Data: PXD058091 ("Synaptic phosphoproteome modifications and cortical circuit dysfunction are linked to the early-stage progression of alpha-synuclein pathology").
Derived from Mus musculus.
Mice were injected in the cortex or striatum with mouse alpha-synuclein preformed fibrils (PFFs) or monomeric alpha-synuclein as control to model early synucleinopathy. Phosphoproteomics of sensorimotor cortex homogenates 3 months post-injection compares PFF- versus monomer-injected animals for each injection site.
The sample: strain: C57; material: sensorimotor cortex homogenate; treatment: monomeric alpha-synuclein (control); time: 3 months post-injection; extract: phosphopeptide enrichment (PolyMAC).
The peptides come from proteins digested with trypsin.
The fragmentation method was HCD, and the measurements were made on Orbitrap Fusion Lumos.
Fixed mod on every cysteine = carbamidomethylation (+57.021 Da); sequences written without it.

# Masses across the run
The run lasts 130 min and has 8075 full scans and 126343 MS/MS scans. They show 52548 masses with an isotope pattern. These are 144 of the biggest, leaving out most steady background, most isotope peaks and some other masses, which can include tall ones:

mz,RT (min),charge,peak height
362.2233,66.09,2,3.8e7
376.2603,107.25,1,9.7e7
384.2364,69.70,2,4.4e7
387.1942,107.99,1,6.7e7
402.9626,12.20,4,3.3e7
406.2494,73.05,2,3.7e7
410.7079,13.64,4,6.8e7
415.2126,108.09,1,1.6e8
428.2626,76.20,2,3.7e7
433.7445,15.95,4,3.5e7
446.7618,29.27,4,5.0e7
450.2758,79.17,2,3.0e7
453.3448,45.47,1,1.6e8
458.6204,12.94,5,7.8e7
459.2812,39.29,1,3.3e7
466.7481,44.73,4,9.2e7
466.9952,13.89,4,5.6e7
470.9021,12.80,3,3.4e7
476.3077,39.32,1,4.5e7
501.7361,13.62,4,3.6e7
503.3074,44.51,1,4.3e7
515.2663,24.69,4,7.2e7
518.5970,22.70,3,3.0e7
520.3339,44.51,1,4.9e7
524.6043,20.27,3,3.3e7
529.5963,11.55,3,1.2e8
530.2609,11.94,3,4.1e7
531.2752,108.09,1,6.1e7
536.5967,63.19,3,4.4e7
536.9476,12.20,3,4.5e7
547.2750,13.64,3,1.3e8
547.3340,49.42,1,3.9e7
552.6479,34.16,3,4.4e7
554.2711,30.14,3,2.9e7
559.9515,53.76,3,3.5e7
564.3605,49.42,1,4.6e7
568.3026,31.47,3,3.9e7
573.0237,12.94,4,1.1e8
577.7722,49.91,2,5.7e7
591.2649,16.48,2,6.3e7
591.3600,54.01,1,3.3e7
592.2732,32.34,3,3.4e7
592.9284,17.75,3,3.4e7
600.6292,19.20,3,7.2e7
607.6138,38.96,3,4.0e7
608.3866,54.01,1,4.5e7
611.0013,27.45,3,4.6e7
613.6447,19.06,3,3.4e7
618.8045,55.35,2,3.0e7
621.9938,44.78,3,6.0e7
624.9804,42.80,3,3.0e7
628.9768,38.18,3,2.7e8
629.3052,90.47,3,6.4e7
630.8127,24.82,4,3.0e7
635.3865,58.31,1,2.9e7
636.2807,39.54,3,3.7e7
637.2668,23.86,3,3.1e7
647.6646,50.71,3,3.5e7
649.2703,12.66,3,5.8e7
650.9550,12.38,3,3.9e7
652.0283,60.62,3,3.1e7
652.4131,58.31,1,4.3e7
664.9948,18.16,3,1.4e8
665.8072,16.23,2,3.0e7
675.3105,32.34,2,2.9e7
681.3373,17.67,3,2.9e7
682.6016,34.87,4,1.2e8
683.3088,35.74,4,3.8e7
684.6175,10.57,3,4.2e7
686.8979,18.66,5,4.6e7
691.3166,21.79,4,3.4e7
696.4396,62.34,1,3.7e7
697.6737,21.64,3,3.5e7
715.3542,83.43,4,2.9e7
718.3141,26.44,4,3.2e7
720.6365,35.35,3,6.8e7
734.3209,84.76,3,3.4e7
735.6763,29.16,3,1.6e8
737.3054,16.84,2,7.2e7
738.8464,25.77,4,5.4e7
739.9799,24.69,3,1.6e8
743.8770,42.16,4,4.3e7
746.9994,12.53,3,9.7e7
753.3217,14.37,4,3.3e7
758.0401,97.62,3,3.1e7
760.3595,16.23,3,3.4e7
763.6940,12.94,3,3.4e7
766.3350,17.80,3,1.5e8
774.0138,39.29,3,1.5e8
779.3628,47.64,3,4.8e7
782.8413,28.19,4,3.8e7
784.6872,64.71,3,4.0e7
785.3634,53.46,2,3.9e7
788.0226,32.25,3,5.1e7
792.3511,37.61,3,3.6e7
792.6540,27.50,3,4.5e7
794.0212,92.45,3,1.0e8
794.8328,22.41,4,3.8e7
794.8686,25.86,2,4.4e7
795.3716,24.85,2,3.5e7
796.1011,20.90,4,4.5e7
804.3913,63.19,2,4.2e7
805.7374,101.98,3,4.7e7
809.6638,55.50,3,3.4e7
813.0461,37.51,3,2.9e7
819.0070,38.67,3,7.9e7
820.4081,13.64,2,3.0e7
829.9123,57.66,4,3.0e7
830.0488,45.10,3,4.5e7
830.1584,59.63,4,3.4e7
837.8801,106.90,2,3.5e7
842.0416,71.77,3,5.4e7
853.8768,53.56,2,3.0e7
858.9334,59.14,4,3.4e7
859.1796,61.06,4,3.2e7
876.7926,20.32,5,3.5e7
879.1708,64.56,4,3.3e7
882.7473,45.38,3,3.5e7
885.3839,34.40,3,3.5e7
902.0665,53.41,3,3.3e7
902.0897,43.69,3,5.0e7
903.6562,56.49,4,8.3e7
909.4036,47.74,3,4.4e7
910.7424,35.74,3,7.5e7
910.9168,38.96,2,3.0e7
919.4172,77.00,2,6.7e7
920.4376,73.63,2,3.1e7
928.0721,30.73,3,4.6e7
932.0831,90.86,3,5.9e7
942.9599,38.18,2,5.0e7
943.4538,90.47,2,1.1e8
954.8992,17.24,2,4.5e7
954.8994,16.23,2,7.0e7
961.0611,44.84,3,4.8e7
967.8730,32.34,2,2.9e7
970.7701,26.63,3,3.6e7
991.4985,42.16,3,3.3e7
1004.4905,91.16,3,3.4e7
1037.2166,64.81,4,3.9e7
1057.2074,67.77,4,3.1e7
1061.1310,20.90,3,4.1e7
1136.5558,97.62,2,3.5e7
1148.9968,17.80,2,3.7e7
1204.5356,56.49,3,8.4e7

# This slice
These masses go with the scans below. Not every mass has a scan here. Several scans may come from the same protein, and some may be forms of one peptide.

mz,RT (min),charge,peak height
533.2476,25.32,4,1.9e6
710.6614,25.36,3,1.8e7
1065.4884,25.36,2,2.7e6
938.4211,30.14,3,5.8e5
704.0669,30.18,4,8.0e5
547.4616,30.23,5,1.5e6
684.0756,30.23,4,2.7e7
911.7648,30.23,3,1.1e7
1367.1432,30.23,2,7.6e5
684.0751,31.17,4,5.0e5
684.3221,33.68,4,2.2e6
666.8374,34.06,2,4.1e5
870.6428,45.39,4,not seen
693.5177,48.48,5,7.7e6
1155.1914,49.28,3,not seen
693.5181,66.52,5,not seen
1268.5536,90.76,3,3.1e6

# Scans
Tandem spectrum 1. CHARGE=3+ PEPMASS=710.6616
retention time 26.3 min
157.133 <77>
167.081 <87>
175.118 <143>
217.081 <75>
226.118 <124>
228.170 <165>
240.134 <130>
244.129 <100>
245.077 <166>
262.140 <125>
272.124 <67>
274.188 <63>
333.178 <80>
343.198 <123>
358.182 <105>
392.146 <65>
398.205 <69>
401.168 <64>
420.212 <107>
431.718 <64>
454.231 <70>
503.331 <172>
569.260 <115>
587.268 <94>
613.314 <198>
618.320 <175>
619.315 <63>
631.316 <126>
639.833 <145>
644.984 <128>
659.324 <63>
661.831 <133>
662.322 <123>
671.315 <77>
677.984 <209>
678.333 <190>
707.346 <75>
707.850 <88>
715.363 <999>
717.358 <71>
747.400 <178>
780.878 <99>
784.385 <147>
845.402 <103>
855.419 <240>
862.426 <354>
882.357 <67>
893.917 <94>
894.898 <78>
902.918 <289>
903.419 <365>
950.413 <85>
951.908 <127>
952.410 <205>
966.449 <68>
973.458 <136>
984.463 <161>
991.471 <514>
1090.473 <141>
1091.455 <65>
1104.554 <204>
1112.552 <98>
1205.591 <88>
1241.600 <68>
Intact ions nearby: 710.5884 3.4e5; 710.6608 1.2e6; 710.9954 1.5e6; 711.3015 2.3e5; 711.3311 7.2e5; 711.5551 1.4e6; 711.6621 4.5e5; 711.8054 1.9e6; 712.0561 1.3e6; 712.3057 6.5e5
Matches:
1. VKDEFTAEKEAS[Phospho]PPTSADK, 99%
Fragment ions:
m/z 262.140: y2 +DK
m/z 333.178: y3 +A
m/z 420.212: y4 +S
m/z 618.320: y6 +PT
m/z 715.363: y7 +P
m/z 358.182: y7²⁺
m/z 882.357: y8 +S[Phospho]
m/z 951.908: y17²⁺
m/z 228.170: b2 +VK
m/z 343.198: b3 +D
m/z 619.315: b5 +EF
m/z 244.129: y2-H2O
m/z 784.385: y8-H3PO4
m/z 855.419: y9-H3PO4
m/z 984.463: y10-H3PO4
m/z 1112.552: y11-H3PO4
m/z 1241.600: y12-H3PO4
m/z 707.346: y14-H3PO4²⁺
m/z 780.878: y15-H3PO4²⁺
m/z 845.402: y16-H3PO4²⁺
m/z 902.918: y17-H3PO4²⁺
m/z 454.231: b4-H2O
m/z 903.419: b8-NH3
m/z 659.324: b12-H3PO4²⁺
m/z 707.850: b13-H3PO4²⁺
m/z 217.081: int. DE-CO
m/z 245.077: int. DE
m/z 392.146: int. DEF
m/z 569.260: int. PPTSAD
m/z 952.410: y17²⁺ M+1

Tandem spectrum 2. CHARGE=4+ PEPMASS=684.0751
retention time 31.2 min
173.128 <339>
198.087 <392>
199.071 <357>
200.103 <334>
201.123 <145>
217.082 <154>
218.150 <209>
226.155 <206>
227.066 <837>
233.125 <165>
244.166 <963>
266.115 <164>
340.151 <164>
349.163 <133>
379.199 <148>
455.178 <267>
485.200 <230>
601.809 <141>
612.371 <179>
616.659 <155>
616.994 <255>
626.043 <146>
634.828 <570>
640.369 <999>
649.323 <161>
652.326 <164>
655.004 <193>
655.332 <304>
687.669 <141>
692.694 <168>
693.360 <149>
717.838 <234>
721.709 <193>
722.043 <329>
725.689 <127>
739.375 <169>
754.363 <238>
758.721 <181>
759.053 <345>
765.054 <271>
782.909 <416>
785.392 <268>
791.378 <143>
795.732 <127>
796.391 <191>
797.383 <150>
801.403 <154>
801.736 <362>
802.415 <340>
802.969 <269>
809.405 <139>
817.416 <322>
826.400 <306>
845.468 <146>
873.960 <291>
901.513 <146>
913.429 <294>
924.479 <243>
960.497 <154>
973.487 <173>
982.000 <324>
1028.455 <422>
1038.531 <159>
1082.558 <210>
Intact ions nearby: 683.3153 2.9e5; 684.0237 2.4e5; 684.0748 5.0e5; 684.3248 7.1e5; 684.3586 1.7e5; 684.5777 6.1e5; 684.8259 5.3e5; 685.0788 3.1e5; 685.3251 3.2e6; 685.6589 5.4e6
Matches:
1. GSAQESLDTIS[Phospho]PKNQHDEKELQAK, 90%
Fragment ions:
m/z 218.150: y2 +AK
m/z 845.468: y7
m/z 960.497: y8 +D
m/z 782.909: y13²⁺
m/z 973.487: y16²⁺ +TIS[Phospho]
m/z 649.323: y16³⁺
m/z 687.669: y17³⁺ +D
m/z 754.363: y19³⁺ +SL
m/z 797.383: y20³⁺ +E
m/z 201.123: y2-NH3
m/z 817.416: y14-H3PO4²⁺
m/z 873.960: y15-H3PO4²⁺
m/z 924.479: y16-H3PO4²⁺
m/z 982.000: y17-H3PO4²⁺
m/z 1038.531: y18-H3PO4²⁺
m/z 198.087: b3-H2O

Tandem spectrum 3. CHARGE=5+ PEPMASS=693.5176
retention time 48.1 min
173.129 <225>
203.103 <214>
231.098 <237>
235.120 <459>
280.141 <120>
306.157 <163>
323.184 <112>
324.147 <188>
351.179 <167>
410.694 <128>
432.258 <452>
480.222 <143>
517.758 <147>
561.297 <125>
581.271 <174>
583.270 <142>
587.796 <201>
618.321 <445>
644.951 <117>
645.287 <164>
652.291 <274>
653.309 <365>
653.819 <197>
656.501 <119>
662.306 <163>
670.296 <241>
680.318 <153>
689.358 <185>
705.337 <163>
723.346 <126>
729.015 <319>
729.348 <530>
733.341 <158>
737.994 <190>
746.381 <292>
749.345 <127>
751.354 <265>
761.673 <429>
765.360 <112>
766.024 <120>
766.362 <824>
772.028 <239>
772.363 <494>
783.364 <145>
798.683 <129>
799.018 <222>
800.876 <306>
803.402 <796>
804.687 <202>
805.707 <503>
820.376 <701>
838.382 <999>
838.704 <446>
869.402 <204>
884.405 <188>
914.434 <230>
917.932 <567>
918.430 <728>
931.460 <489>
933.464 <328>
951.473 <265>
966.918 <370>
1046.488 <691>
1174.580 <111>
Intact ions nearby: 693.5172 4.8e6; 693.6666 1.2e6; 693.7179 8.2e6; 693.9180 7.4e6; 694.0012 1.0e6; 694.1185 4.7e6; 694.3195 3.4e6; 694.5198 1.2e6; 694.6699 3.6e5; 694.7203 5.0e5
Matches:
1. APHWTSASLTEAAAHPHS[Phospho]PEMKDQGGAGEGLSR, 99%
Fragment ions:
m/z 432.258: y4
m/z 561.297: y5 +E
m/z 618.321: y6 +G
m/z 689.358: y7 +A
m/z 746.381: y8 +G
m/z 803.402: y9 +G
m/z 931.460: y10 +Q
m/z 1046.488: y11 +D
m/z 1174.580: y12 +K
m/z 587.796: y12²⁺
m/z 653.309: y13²⁺ +M
m/z 737.994: y21³⁺
m/z 761.673: y22³⁺ +A
m/z 804.687: y23³⁺ +E
m/z 306.157: b3 +APH
m/z 680.318: b6 +WTS
m/z 751.354: b7 +A
m/z 838.382: b8 +S
m/z 951.473: b9 +L
m/z 766.362: b15²⁺
m/z 966.918: b18²⁺ +PHS[Phospho]
m/z 644.951: b18³⁺
m/z 729.348: y8-NH3
m/z 914.434: y10-NH3
m/z 800.876: y16-H3PO4²⁺
m/z 869.402: y17-H3PO4²⁺
m/z 662.306: b6-H2O
m/z 733.341: b7-H2O
m/z 820.376: b8-H2O
m/z 410.694: b8-H2O²⁺
m/z 933.464: b9-H2O
m/z 517.758: b10-H2O²⁺
m/z 917.932: b18-H3PO4²⁺
m/z 203.103: int. TE-CO
m/z 231.098: int. TE
m/z 235.120: int. PH
m/z 280.141: int. AAH
m/z 324.147: int. HW
m/z 351.179: int. AAAH
m/z 645.287: b18³⁺ M+1
m/z 918.430: b18-H3PO4²⁺ M+1

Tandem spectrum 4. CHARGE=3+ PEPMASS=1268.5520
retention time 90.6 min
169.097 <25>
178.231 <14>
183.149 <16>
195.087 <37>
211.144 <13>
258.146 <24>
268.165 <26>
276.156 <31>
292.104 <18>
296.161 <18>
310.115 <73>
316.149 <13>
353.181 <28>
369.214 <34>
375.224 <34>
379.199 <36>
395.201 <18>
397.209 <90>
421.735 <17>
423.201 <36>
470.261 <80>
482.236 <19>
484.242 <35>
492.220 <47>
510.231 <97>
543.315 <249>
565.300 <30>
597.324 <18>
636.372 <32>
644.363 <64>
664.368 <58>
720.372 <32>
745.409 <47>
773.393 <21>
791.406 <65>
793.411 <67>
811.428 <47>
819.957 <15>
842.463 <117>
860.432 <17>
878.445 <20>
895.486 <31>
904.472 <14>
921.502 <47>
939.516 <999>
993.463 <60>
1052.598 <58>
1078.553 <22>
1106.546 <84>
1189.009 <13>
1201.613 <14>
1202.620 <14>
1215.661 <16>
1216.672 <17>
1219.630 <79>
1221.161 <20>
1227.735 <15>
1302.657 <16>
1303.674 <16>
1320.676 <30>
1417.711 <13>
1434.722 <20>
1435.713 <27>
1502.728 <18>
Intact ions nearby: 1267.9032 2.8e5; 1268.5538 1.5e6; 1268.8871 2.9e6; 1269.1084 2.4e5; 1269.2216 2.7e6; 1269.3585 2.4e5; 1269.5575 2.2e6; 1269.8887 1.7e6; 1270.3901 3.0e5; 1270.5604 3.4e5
Matches:
1. GHDLSPLASDILTNTS[Phospho]GS[Phospho]MDEGDDYLPPTTPAVEK, 50%
2. GHDLSPLASDILTNT[Phospho]SGS[Phospho]MDEGDDYLPPTTPAVEK, 25%
3. GHDLSPLASDILTNT[Phospho]S[Phospho]GSMDEGDDYLPPTTPAVEK, 25%
Fragment ions, assuming the first:
m/z 276.156: y2 +EK
m/z 375.224: y3 +V
m/z 543.315: y5 +PA
m/z 644.363: y6 +T
m/z 745.409: y7 +T
m/z 842.463: y8 +P
m/z 421.735: y8²⁺
m/z 939.516: y9 +P
m/z 470.261: y9²⁺
m/z 1052.598: y10 +L
m/z 1215.661: y11 +Y
m/z 1502.728: y14 +GDD
m/z 195.087: b2 +GH
m/z 310.115: b3 +D
m/z 423.201: b4 +L
m/z 510.231: b5 +S
m/z 720.372: b7 +PL
m/z 791.406: b8 +A
m/z 878.445: b9 +S
m/z 993.463: b10 +D
m/z 1106.546: b11 +I
m/z 1219.630: b12 +L
m/z 1320.676: b13 +T
m/z 1434.722: b14 +N
m/z 258.146: y2-H2O
m/z 921.502: y9-H2O
m/z 292.104: b3-H2O
m/z 492.220: b5-H2O
m/z 773.393: b8-H2O
m/z 860.432: b9-H2O
m/z 1201.613: b12-H2O
m/z 482.236: a5
m/z 1078.553: a11
m/z 169.097: int. PA
m/z 183.149: int. PL-CO
m/z 211.144: int. PL
m/z 268.165: int. PAV
m/z 296.161: int. PPT
m/z 316.149: int. DLS
m/z 369.214: int. SPLA
m/z 397.209: int. PPTT
m/z 484.242: int. PLASD
m/z 565.300: int. PPTTPA
m/z 597.324: int. PLASDI
m/z 1202.620: b12-H2O M+1
m/z 1216.672: y11 M+1
m/z 1435.713: b14 M+1

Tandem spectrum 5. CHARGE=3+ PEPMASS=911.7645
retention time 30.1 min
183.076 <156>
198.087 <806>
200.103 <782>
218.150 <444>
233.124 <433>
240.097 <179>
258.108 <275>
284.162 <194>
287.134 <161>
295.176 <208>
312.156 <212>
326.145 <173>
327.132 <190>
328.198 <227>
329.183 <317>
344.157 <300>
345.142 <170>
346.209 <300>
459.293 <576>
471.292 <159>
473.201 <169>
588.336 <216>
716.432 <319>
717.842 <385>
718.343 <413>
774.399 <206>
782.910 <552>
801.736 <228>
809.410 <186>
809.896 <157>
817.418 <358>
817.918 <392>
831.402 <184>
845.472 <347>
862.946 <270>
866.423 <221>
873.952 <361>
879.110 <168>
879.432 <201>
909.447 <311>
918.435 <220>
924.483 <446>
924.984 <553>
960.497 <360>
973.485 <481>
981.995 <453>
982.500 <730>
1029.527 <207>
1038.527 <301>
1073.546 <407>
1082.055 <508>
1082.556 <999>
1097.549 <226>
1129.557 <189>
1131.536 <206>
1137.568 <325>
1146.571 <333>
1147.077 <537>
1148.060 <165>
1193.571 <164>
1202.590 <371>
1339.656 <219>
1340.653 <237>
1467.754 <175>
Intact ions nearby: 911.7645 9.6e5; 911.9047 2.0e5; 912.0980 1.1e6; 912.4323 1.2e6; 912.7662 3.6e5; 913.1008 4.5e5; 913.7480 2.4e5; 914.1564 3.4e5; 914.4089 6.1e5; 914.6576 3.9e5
The same neutral mass as scan 2, in a different charge state. Shared peaks include that scan's y2, y7, y8, y13²⁺ and y16²⁺.
Matches:
1. GSAQESLDTIS[Phospho]PKNQHDEKELQAK, 98%
Fragment ions:
m/z 218.150: y2 +AK
m/z 346.209: y3 +Q
m/z 459.293: y4 +L
m/z 588.336: y5 +E
m/z 716.432: y6 +K
m/z 845.472: y7 +E
m/z 960.497: y8 +D
m/z 1097.549: y9 +H
m/z 1339.656: y11 +NQ
m/z 1467.754: y12 +K
m/z 782.910: y13²⁺ +P
m/z 973.485: y16²⁺ +TIS[Phospho]
m/z 344.157: b4
m/z 473.201: b5 +E
m/z 328.198: y3-H2O
m/z 329.183: y3-NH3
m/z 774.399: y13-NH3²⁺
m/z 817.418: y14-H3PO4²⁺
m/z 873.952: y15-H3PO4²⁺
m/z 924.483: y16-H3PO4²⁺
m/z 981.995: y17-H3PO4²⁺
m/z 1082.055: y19-H3PO4²⁺
m/z 1146.571: y20-H3PO4²⁺
m/z 198.087: b3-H2O
m/z 326.145: b4-H2O
m/z 327.132: b4-NH3
m/z 879.110: precursor-H3PO4³⁺
m/z 200.103: int. AQ
m/z 240.097: int. QE-H2O
m/z 258.108: int. QE
m/z 287.134: int. SAQ
m/z 345.142: int. QES
m/z 817.918: y14-H3PO4²⁺ M+1
m/z 924.984: y16-H3PO4²⁺ M+1
m/z 982.500: y17-H3PO4²⁺ M+1
m/z 1082.556: y19-H3PO4²⁺ M+1
m/z 1147.077: y20-H3PO4²⁺ M+1
m/z 1340.653: y11 M+1

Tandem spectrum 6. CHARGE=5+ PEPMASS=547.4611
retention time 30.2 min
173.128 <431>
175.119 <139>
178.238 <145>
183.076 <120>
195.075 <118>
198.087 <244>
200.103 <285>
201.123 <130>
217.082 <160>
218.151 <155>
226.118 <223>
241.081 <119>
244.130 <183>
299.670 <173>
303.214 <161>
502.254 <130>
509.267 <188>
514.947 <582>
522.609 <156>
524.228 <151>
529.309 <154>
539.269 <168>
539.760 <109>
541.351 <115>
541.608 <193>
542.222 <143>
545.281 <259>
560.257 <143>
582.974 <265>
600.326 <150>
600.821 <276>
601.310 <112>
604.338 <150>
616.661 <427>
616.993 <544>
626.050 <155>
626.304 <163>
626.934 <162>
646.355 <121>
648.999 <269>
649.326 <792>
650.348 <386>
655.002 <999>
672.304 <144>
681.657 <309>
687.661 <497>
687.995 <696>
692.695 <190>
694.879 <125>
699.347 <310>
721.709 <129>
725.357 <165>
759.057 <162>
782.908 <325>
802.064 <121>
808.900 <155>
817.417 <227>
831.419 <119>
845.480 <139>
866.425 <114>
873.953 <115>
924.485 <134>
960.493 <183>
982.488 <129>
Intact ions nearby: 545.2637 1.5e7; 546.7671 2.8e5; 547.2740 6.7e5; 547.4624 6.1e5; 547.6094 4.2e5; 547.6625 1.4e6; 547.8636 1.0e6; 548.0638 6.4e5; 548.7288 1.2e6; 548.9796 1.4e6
The same neutral mass as scan 2, at another charge. Recurring here: scan 2's y2, y7, y8, y13²⁺, y16³⁺ and y17³⁺.
Matches:
1. GSAQESLDTIS[Phospho]PKNQHDEKELQAK, 90%
Fragment ions:
m/z 218.151: y2 +AK
m/z 845.480: y7
m/z 960.493: y8 +D
m/z 782.908: y13²⁺
m/z 649.326: y16³⁺ +TIS[Phospho]
m/z 687.661: y17³⁺ +D
m/z 725.357: y18³⁺ +L
m/z 201.123: y2-NH3
m/z 817.417: y14-H3PO4²⁺
m/z 873.953: y15-H3PO4²⁺
m/z 924.485: y16-H3PO4²⁺
m/z 198.087: b3-H2O
m/z 542.222: b6-H2O
m/z 687.995: y17³⁺ M+1

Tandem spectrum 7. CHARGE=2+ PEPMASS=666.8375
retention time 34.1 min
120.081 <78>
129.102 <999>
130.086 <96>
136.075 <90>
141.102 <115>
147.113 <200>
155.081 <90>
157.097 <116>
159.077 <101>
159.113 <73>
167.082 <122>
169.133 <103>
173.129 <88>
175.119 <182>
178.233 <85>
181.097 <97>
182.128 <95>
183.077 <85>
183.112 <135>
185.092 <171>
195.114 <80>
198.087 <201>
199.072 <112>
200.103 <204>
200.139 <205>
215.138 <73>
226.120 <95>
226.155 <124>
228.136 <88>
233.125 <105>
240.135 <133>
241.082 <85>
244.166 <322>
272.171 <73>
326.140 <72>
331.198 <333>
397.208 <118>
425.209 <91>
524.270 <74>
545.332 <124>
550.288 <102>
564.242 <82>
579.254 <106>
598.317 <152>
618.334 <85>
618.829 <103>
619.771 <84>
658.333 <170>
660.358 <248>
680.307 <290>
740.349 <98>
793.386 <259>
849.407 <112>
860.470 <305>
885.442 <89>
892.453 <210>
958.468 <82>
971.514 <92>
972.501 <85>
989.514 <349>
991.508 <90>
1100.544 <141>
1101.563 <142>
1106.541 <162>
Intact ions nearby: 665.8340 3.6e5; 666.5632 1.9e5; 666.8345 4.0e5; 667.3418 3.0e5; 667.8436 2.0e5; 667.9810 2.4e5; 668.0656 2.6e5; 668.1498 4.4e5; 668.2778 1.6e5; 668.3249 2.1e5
Matches:
1. GSAQESLDTISPK, 99%
Fragment ions:
m/z 147.113: y1 +K
m/z 244.166: y2 +P
m/z 331.198: y3 +S
m/z 545.332: y5 +TI
m/z 660.358: y6 +D
m/z 860.470: y8 +SL
m/z 989.514: y9 +E
m/z 129.102: y1-H2O
m/z 130.086: y1-NH3
m/z 226.155: y2-H2O
m/z 971.514: y9-H2O
m/z 972.501: y9-NH3
m/z 1100.544: y10-NH3
m/z 550.288: y10-H2O²⁺
m/z 198.087: b3-H2O

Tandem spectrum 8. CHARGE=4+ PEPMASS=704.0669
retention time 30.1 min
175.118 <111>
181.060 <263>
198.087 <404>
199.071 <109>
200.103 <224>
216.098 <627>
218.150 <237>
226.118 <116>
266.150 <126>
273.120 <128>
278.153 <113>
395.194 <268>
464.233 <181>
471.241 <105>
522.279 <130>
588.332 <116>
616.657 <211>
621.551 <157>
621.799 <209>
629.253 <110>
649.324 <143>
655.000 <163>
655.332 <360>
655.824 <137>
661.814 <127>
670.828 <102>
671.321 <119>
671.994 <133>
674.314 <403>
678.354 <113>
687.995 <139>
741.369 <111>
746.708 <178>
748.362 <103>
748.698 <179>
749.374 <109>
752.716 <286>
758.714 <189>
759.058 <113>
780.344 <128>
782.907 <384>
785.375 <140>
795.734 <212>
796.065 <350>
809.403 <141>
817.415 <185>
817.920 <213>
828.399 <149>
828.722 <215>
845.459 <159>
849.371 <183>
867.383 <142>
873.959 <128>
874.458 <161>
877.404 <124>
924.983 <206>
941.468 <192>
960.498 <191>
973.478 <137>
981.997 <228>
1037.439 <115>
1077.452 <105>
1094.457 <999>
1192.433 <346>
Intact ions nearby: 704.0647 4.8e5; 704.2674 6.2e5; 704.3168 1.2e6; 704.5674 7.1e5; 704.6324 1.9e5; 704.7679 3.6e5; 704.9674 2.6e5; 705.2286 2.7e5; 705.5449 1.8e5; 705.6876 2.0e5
Compared with scan 5, the neutral mass is about 79.97 Da heavier. The peaks in common include scan 5's y2, y5, y7, y8, y13²⁺ and y16²⁺.
Matches:
1. GSAQES[Phospho]LDTIS[Phospho]PKNQHDEKELQAK, 85%
2. another sequence or form, 15%
Fragment ions:
m/z 218.150: y2 +AK
m/z 588.332: y5 +ELQ
m/z 845.459: y7 +EK
m/z 960.498: y8 +D
m/z 782.907: y13²⁺
m/z 522.279: y13³⁺
m/z 973.478: y16²⁺ +TIS[Phospho]
m/z 649.324: y16³⁺
m/z 216.098: b3 +GSA
m/z 661.814: y11-NH3²⁺
m/z 817.415: y14-H3PO4²⁺
m/z 873.959: y15-H3PO4²⁺
m/z 981.997: y17-H3PO4²⁺
m/z 198.087: b3-H2O
m/z 817.920: y14-H3PO4²⁺ M+1
m/z 874.458: y15-H3PO4²⁺ M+1

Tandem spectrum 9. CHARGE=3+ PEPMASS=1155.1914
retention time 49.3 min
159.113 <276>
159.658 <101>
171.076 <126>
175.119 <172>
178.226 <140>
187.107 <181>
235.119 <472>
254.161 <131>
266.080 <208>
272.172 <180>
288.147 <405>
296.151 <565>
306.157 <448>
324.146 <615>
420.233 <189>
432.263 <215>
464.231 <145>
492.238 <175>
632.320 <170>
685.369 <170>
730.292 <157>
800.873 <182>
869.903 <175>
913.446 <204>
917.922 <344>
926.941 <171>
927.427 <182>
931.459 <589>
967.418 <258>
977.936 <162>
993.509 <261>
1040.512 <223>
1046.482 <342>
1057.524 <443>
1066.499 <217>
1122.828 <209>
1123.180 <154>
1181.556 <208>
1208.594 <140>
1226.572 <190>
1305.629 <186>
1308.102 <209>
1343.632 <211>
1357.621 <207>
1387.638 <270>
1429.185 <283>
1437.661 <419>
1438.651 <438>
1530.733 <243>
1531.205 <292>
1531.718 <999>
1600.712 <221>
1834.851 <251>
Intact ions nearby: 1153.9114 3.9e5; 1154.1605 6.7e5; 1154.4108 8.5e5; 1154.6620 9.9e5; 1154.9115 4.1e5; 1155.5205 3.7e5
Same neutral mass as scan 3, at another charge. Shared peaks include that scan's b3, y4, y10 and y11.
Matches:
1. APHWTSASLTEAAAHPHS[Phospho]PEMKDQGGAGEGLSR, 80%
2. another sequence or form, 20%
Fragment ions:
m/z 175.119: y1 +R
m/z 432.263: y4 +GLS
m/z 931.459: y10
m/z 1046.482: y11 +D
m/z 1305.629: y13 +MK
m/z 306.157: b3 +APH
m/z 492.238: b4 +W
m/z 1181.556: b11
m/z 1531.718: b15
m/z 913.446: y10-H2O
m/z 1600.712: y16-H3PO4
m/z 800.873: y16-H3PO4²⁺
m/z 1308.102: y26-H3PO4²⁺
m/z 1343.632: y27-H3PO4²⁺
m/z 1437.661: y29-H3PO4²⁺
m/z 1530.733: y30-H3PO4²⁺
m/z 288.147: b3-H2O
m/z 1834.851: b18-H3PO4
m/z 917.922: b18-H3PO4²⁺
m/z 235.119: int. PH
m/z 296.151: int. HW-CO
m/z 324.146: int. HW

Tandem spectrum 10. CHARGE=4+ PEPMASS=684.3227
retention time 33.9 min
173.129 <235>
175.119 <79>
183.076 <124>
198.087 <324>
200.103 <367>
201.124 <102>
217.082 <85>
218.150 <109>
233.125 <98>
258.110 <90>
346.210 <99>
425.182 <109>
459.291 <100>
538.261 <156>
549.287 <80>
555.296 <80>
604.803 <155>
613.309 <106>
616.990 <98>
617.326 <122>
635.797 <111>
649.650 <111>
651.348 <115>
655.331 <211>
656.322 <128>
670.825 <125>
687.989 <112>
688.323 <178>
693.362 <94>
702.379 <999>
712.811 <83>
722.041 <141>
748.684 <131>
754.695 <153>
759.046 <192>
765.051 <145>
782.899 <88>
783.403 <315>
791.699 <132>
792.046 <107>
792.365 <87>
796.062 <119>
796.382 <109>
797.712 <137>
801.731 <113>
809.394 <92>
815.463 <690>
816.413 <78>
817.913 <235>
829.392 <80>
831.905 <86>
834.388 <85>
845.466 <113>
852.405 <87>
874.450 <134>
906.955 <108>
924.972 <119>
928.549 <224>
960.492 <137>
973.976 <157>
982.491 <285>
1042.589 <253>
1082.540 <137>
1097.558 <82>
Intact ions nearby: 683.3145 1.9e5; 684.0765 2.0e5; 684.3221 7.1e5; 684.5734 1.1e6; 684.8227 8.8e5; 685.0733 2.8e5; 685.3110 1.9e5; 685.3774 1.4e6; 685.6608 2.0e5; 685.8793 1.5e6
Compared with scan 5, this peptide measures about 0.99 Da heavier. The peaks in common include scan 5's y2, y3, y4, y7, y8 and y9. Shifted by that mass, divided by the ion's charge: that scan's y13²⁺ to 783.403.
Matches:
1. GSAQES[Phospho]LDTISPKN[Deamidated]QHDEKELQAK, 70%
2. GSAQESLDTIS[Phospho]PKNQHDEKELQAK via the M+1 peak, 10%
3. another sequence or form, 20%
Fragment ions, assuming the first:
m/z 218.150: y2 +AK
m/z 346.210: y3 +Q
m/z 459.291: y4 +L
m/z 845.466: y7 +EKE
m/z 960.492: y8 +D
m/z 1097.558: y9 +H
m/z 549.287: y9²⁺
m/z 613.309: y10²⁺ +Q
m/z 670.825: y11²⁺ +N[Deamidated]
m/z 783.403: y13²⁺ +PK
m/z 754.695: y19³⁺
m/z 797.712: y20³⁺ +E
m/z 201.124: y2-NH3
m/z 604.803: y10-NH3²⁺
m/z 817.913: y14-H2O²⁺
m/z 874.450: y15-H2O²⁺
m/z 924.972: y16-H2O²⁺
m/z 982.491: y17-H2O²⁺
m/z 1082.540: y19-H3PO4²⁺
m/z 198.087: b3-H2O

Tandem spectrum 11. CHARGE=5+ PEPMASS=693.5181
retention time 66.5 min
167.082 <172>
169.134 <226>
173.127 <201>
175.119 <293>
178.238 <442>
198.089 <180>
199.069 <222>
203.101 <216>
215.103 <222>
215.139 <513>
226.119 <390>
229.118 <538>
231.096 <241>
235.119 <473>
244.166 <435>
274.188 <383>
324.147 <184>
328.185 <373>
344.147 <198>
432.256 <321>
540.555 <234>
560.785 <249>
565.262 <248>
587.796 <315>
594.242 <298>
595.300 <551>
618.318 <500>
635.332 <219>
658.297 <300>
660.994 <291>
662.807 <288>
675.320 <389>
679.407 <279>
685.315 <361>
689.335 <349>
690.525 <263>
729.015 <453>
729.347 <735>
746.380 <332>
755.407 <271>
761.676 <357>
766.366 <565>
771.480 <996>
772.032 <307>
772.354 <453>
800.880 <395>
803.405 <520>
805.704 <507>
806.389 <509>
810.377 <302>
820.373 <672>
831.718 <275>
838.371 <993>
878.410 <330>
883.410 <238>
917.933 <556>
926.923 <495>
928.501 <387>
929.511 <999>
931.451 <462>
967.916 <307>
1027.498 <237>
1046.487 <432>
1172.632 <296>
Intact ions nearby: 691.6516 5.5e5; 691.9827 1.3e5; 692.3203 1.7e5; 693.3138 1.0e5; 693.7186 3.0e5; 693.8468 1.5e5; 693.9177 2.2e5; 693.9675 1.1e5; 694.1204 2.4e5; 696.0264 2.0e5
Matches:
1. APHWTSASLTEAAAHPHS[Phospho]PEMKDQGGAGEGLSR, 35%
2. APHWT[Phospho]SASLTEAAAHPHSPEMKDQGGAGEGLSR, 15%
3. APHWTS[Phospho]ASLTEAAAHPHSPEMKDQGGAGEGLSR, 15%
4. APHWTSASLT[Phospho]EAAAHPHSPEMKDQGGAGEGLSR, 15%
5. another sequence or form, 20%
Fragment ions, assuming the first:
m/z 175.119: y1 +R
m/z 432.256: y4 +GLS
m/z 618.318: y6 +GE
m/z 746.380: y8 +GA
m/z 803.405: y9 +G
m/z 931.451: y10 +Q
m/z 1046.487: y11 +D
m/z 587.796: y12²⁺ +K
m/z 761.676: y22³⁺
m/z 838.371: b8
m/z 766.366: b15²⁺
m/z 883.410: b17²⁺ +PH
m/z 729.347: y8-NH3
m/z 800.880: y16-H3PO4²⁺
m/z 820.373: b8-H2O
m/z 917.933: b18-H3PO4²⁺

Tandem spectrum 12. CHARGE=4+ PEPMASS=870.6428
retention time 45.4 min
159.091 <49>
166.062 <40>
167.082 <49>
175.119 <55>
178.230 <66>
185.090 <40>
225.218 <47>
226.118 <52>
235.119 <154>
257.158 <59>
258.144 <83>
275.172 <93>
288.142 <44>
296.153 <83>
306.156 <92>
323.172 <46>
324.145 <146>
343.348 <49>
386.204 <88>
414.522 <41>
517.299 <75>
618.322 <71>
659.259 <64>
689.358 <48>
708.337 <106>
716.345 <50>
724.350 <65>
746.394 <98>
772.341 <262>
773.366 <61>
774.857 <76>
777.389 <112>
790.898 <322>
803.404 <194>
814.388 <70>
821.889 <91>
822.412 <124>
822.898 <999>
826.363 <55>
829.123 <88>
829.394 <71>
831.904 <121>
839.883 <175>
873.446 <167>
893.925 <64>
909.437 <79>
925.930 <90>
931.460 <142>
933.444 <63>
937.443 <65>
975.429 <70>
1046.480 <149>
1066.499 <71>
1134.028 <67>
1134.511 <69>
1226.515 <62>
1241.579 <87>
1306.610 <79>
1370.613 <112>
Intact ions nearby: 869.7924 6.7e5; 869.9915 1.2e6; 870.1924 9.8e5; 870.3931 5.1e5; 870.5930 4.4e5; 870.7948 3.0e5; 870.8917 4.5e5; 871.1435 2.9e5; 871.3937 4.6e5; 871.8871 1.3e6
Compared with scan 3, the neutral mass is about 15.99 Da heavier. Recurring here: scan 3's b3, y6, y7, y9, y10 and y11.
Matches:
1. APHWTSASLTEAAAHPHS[Phospho]PEM[Oxidation]KDQGGAGEGLSR, 75%
2. APHWTS[Phospho]ASLTEAAAHPHSPEM[Oxidation]KDQGGAGEGLSR, 5%
3. another sequence or form, 20%
Fragment ions, assuming the first:
m/z 175.119: y1 +R
m/z 618.322: y6
m/z 689.358: y7 +A
m/z 803.404: y9 +GG
m/z 931.460: y10 +Q
m/z 1046.480: y11 +D
m/z 306.156: b3 +APH
m/z 925.930: y18-H3PO4²⁺
m/z 159.091: imm(W)

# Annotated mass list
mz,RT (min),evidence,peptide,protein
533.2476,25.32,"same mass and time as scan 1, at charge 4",VKDEFTAEKEAS[Phospho]PPTSADK,Map2
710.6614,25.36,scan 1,VKDEFTAEKEAS[Phospho]PPTSADK,Map2
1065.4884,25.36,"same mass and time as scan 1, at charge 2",VKDEFTAEKEAS[Phospho]PPTSADK,Map2
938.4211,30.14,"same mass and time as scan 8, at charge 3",GSAQES[Phospho]LDTIS[Phospho]PKNQHDEKELQAK,Map2
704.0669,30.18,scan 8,GSAQES[Phospho]LDTIS[Phospho]PKNQHDEKELQAK,Map2
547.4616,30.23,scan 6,GSAQESLDTIS[Phospho]PKNQHDEKELQAK,Map2
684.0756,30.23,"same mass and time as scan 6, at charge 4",GSAQESLDTIS[Phospho]PKNQHDEKELQAK,Map2
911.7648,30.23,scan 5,GSAQESLDTIS[Phospho]PKNQHDEKELQAK,Map2
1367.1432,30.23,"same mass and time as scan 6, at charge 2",GSAQESLDTIS[Phospho]PKNQHDEKELQAK,Map2
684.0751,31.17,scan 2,GSAQESLDTIS[Phospho]PKNQHDEKELQAK,Map2
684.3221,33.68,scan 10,GSAQES[Phospho]LDTISPKN[Deamidated]QHDEKELQAK (uncertain),"Map2, if the peptide is right"
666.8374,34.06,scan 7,GSAQESLDTISPK,Map2
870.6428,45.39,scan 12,APHWTSASLTEAAAHPHS[Phospho]PEM[Oxidation]KDQGGAGEGLSR (uncertain),"Map2, if the peptide is right"
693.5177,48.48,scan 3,APHWTSASLTEAAAHPHS[Phospho]PEMKDQGGAGEGLSR,Map2
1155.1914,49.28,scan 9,APHWTSASLTEAAAHPHS[Phospho]PEMKDQGGAGEGLSR (uncertain),"Map2, if the peptide is right"
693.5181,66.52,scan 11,APHWTSASLTEAAAHPHS[Phospho]PEMKDQGGAGEGLSR (site uncertain),Map2
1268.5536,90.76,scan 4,GHDLSPLASDILTNTS[Phospho]GS[Phospho]MDEGDDYLPPTTPAVEK (site uncertain),Map2

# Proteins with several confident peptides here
- Scans 1, 2, 3, 4, 5, 6, 7, 8 and 11: 5 peptides of Microtubule-associated protein 2 (Map2, P20357). These scans cover residues 11-43, 598-621, 722-756 and 927-945 of its 1828 residues. Scans 9, 10 and 12 may belong here too.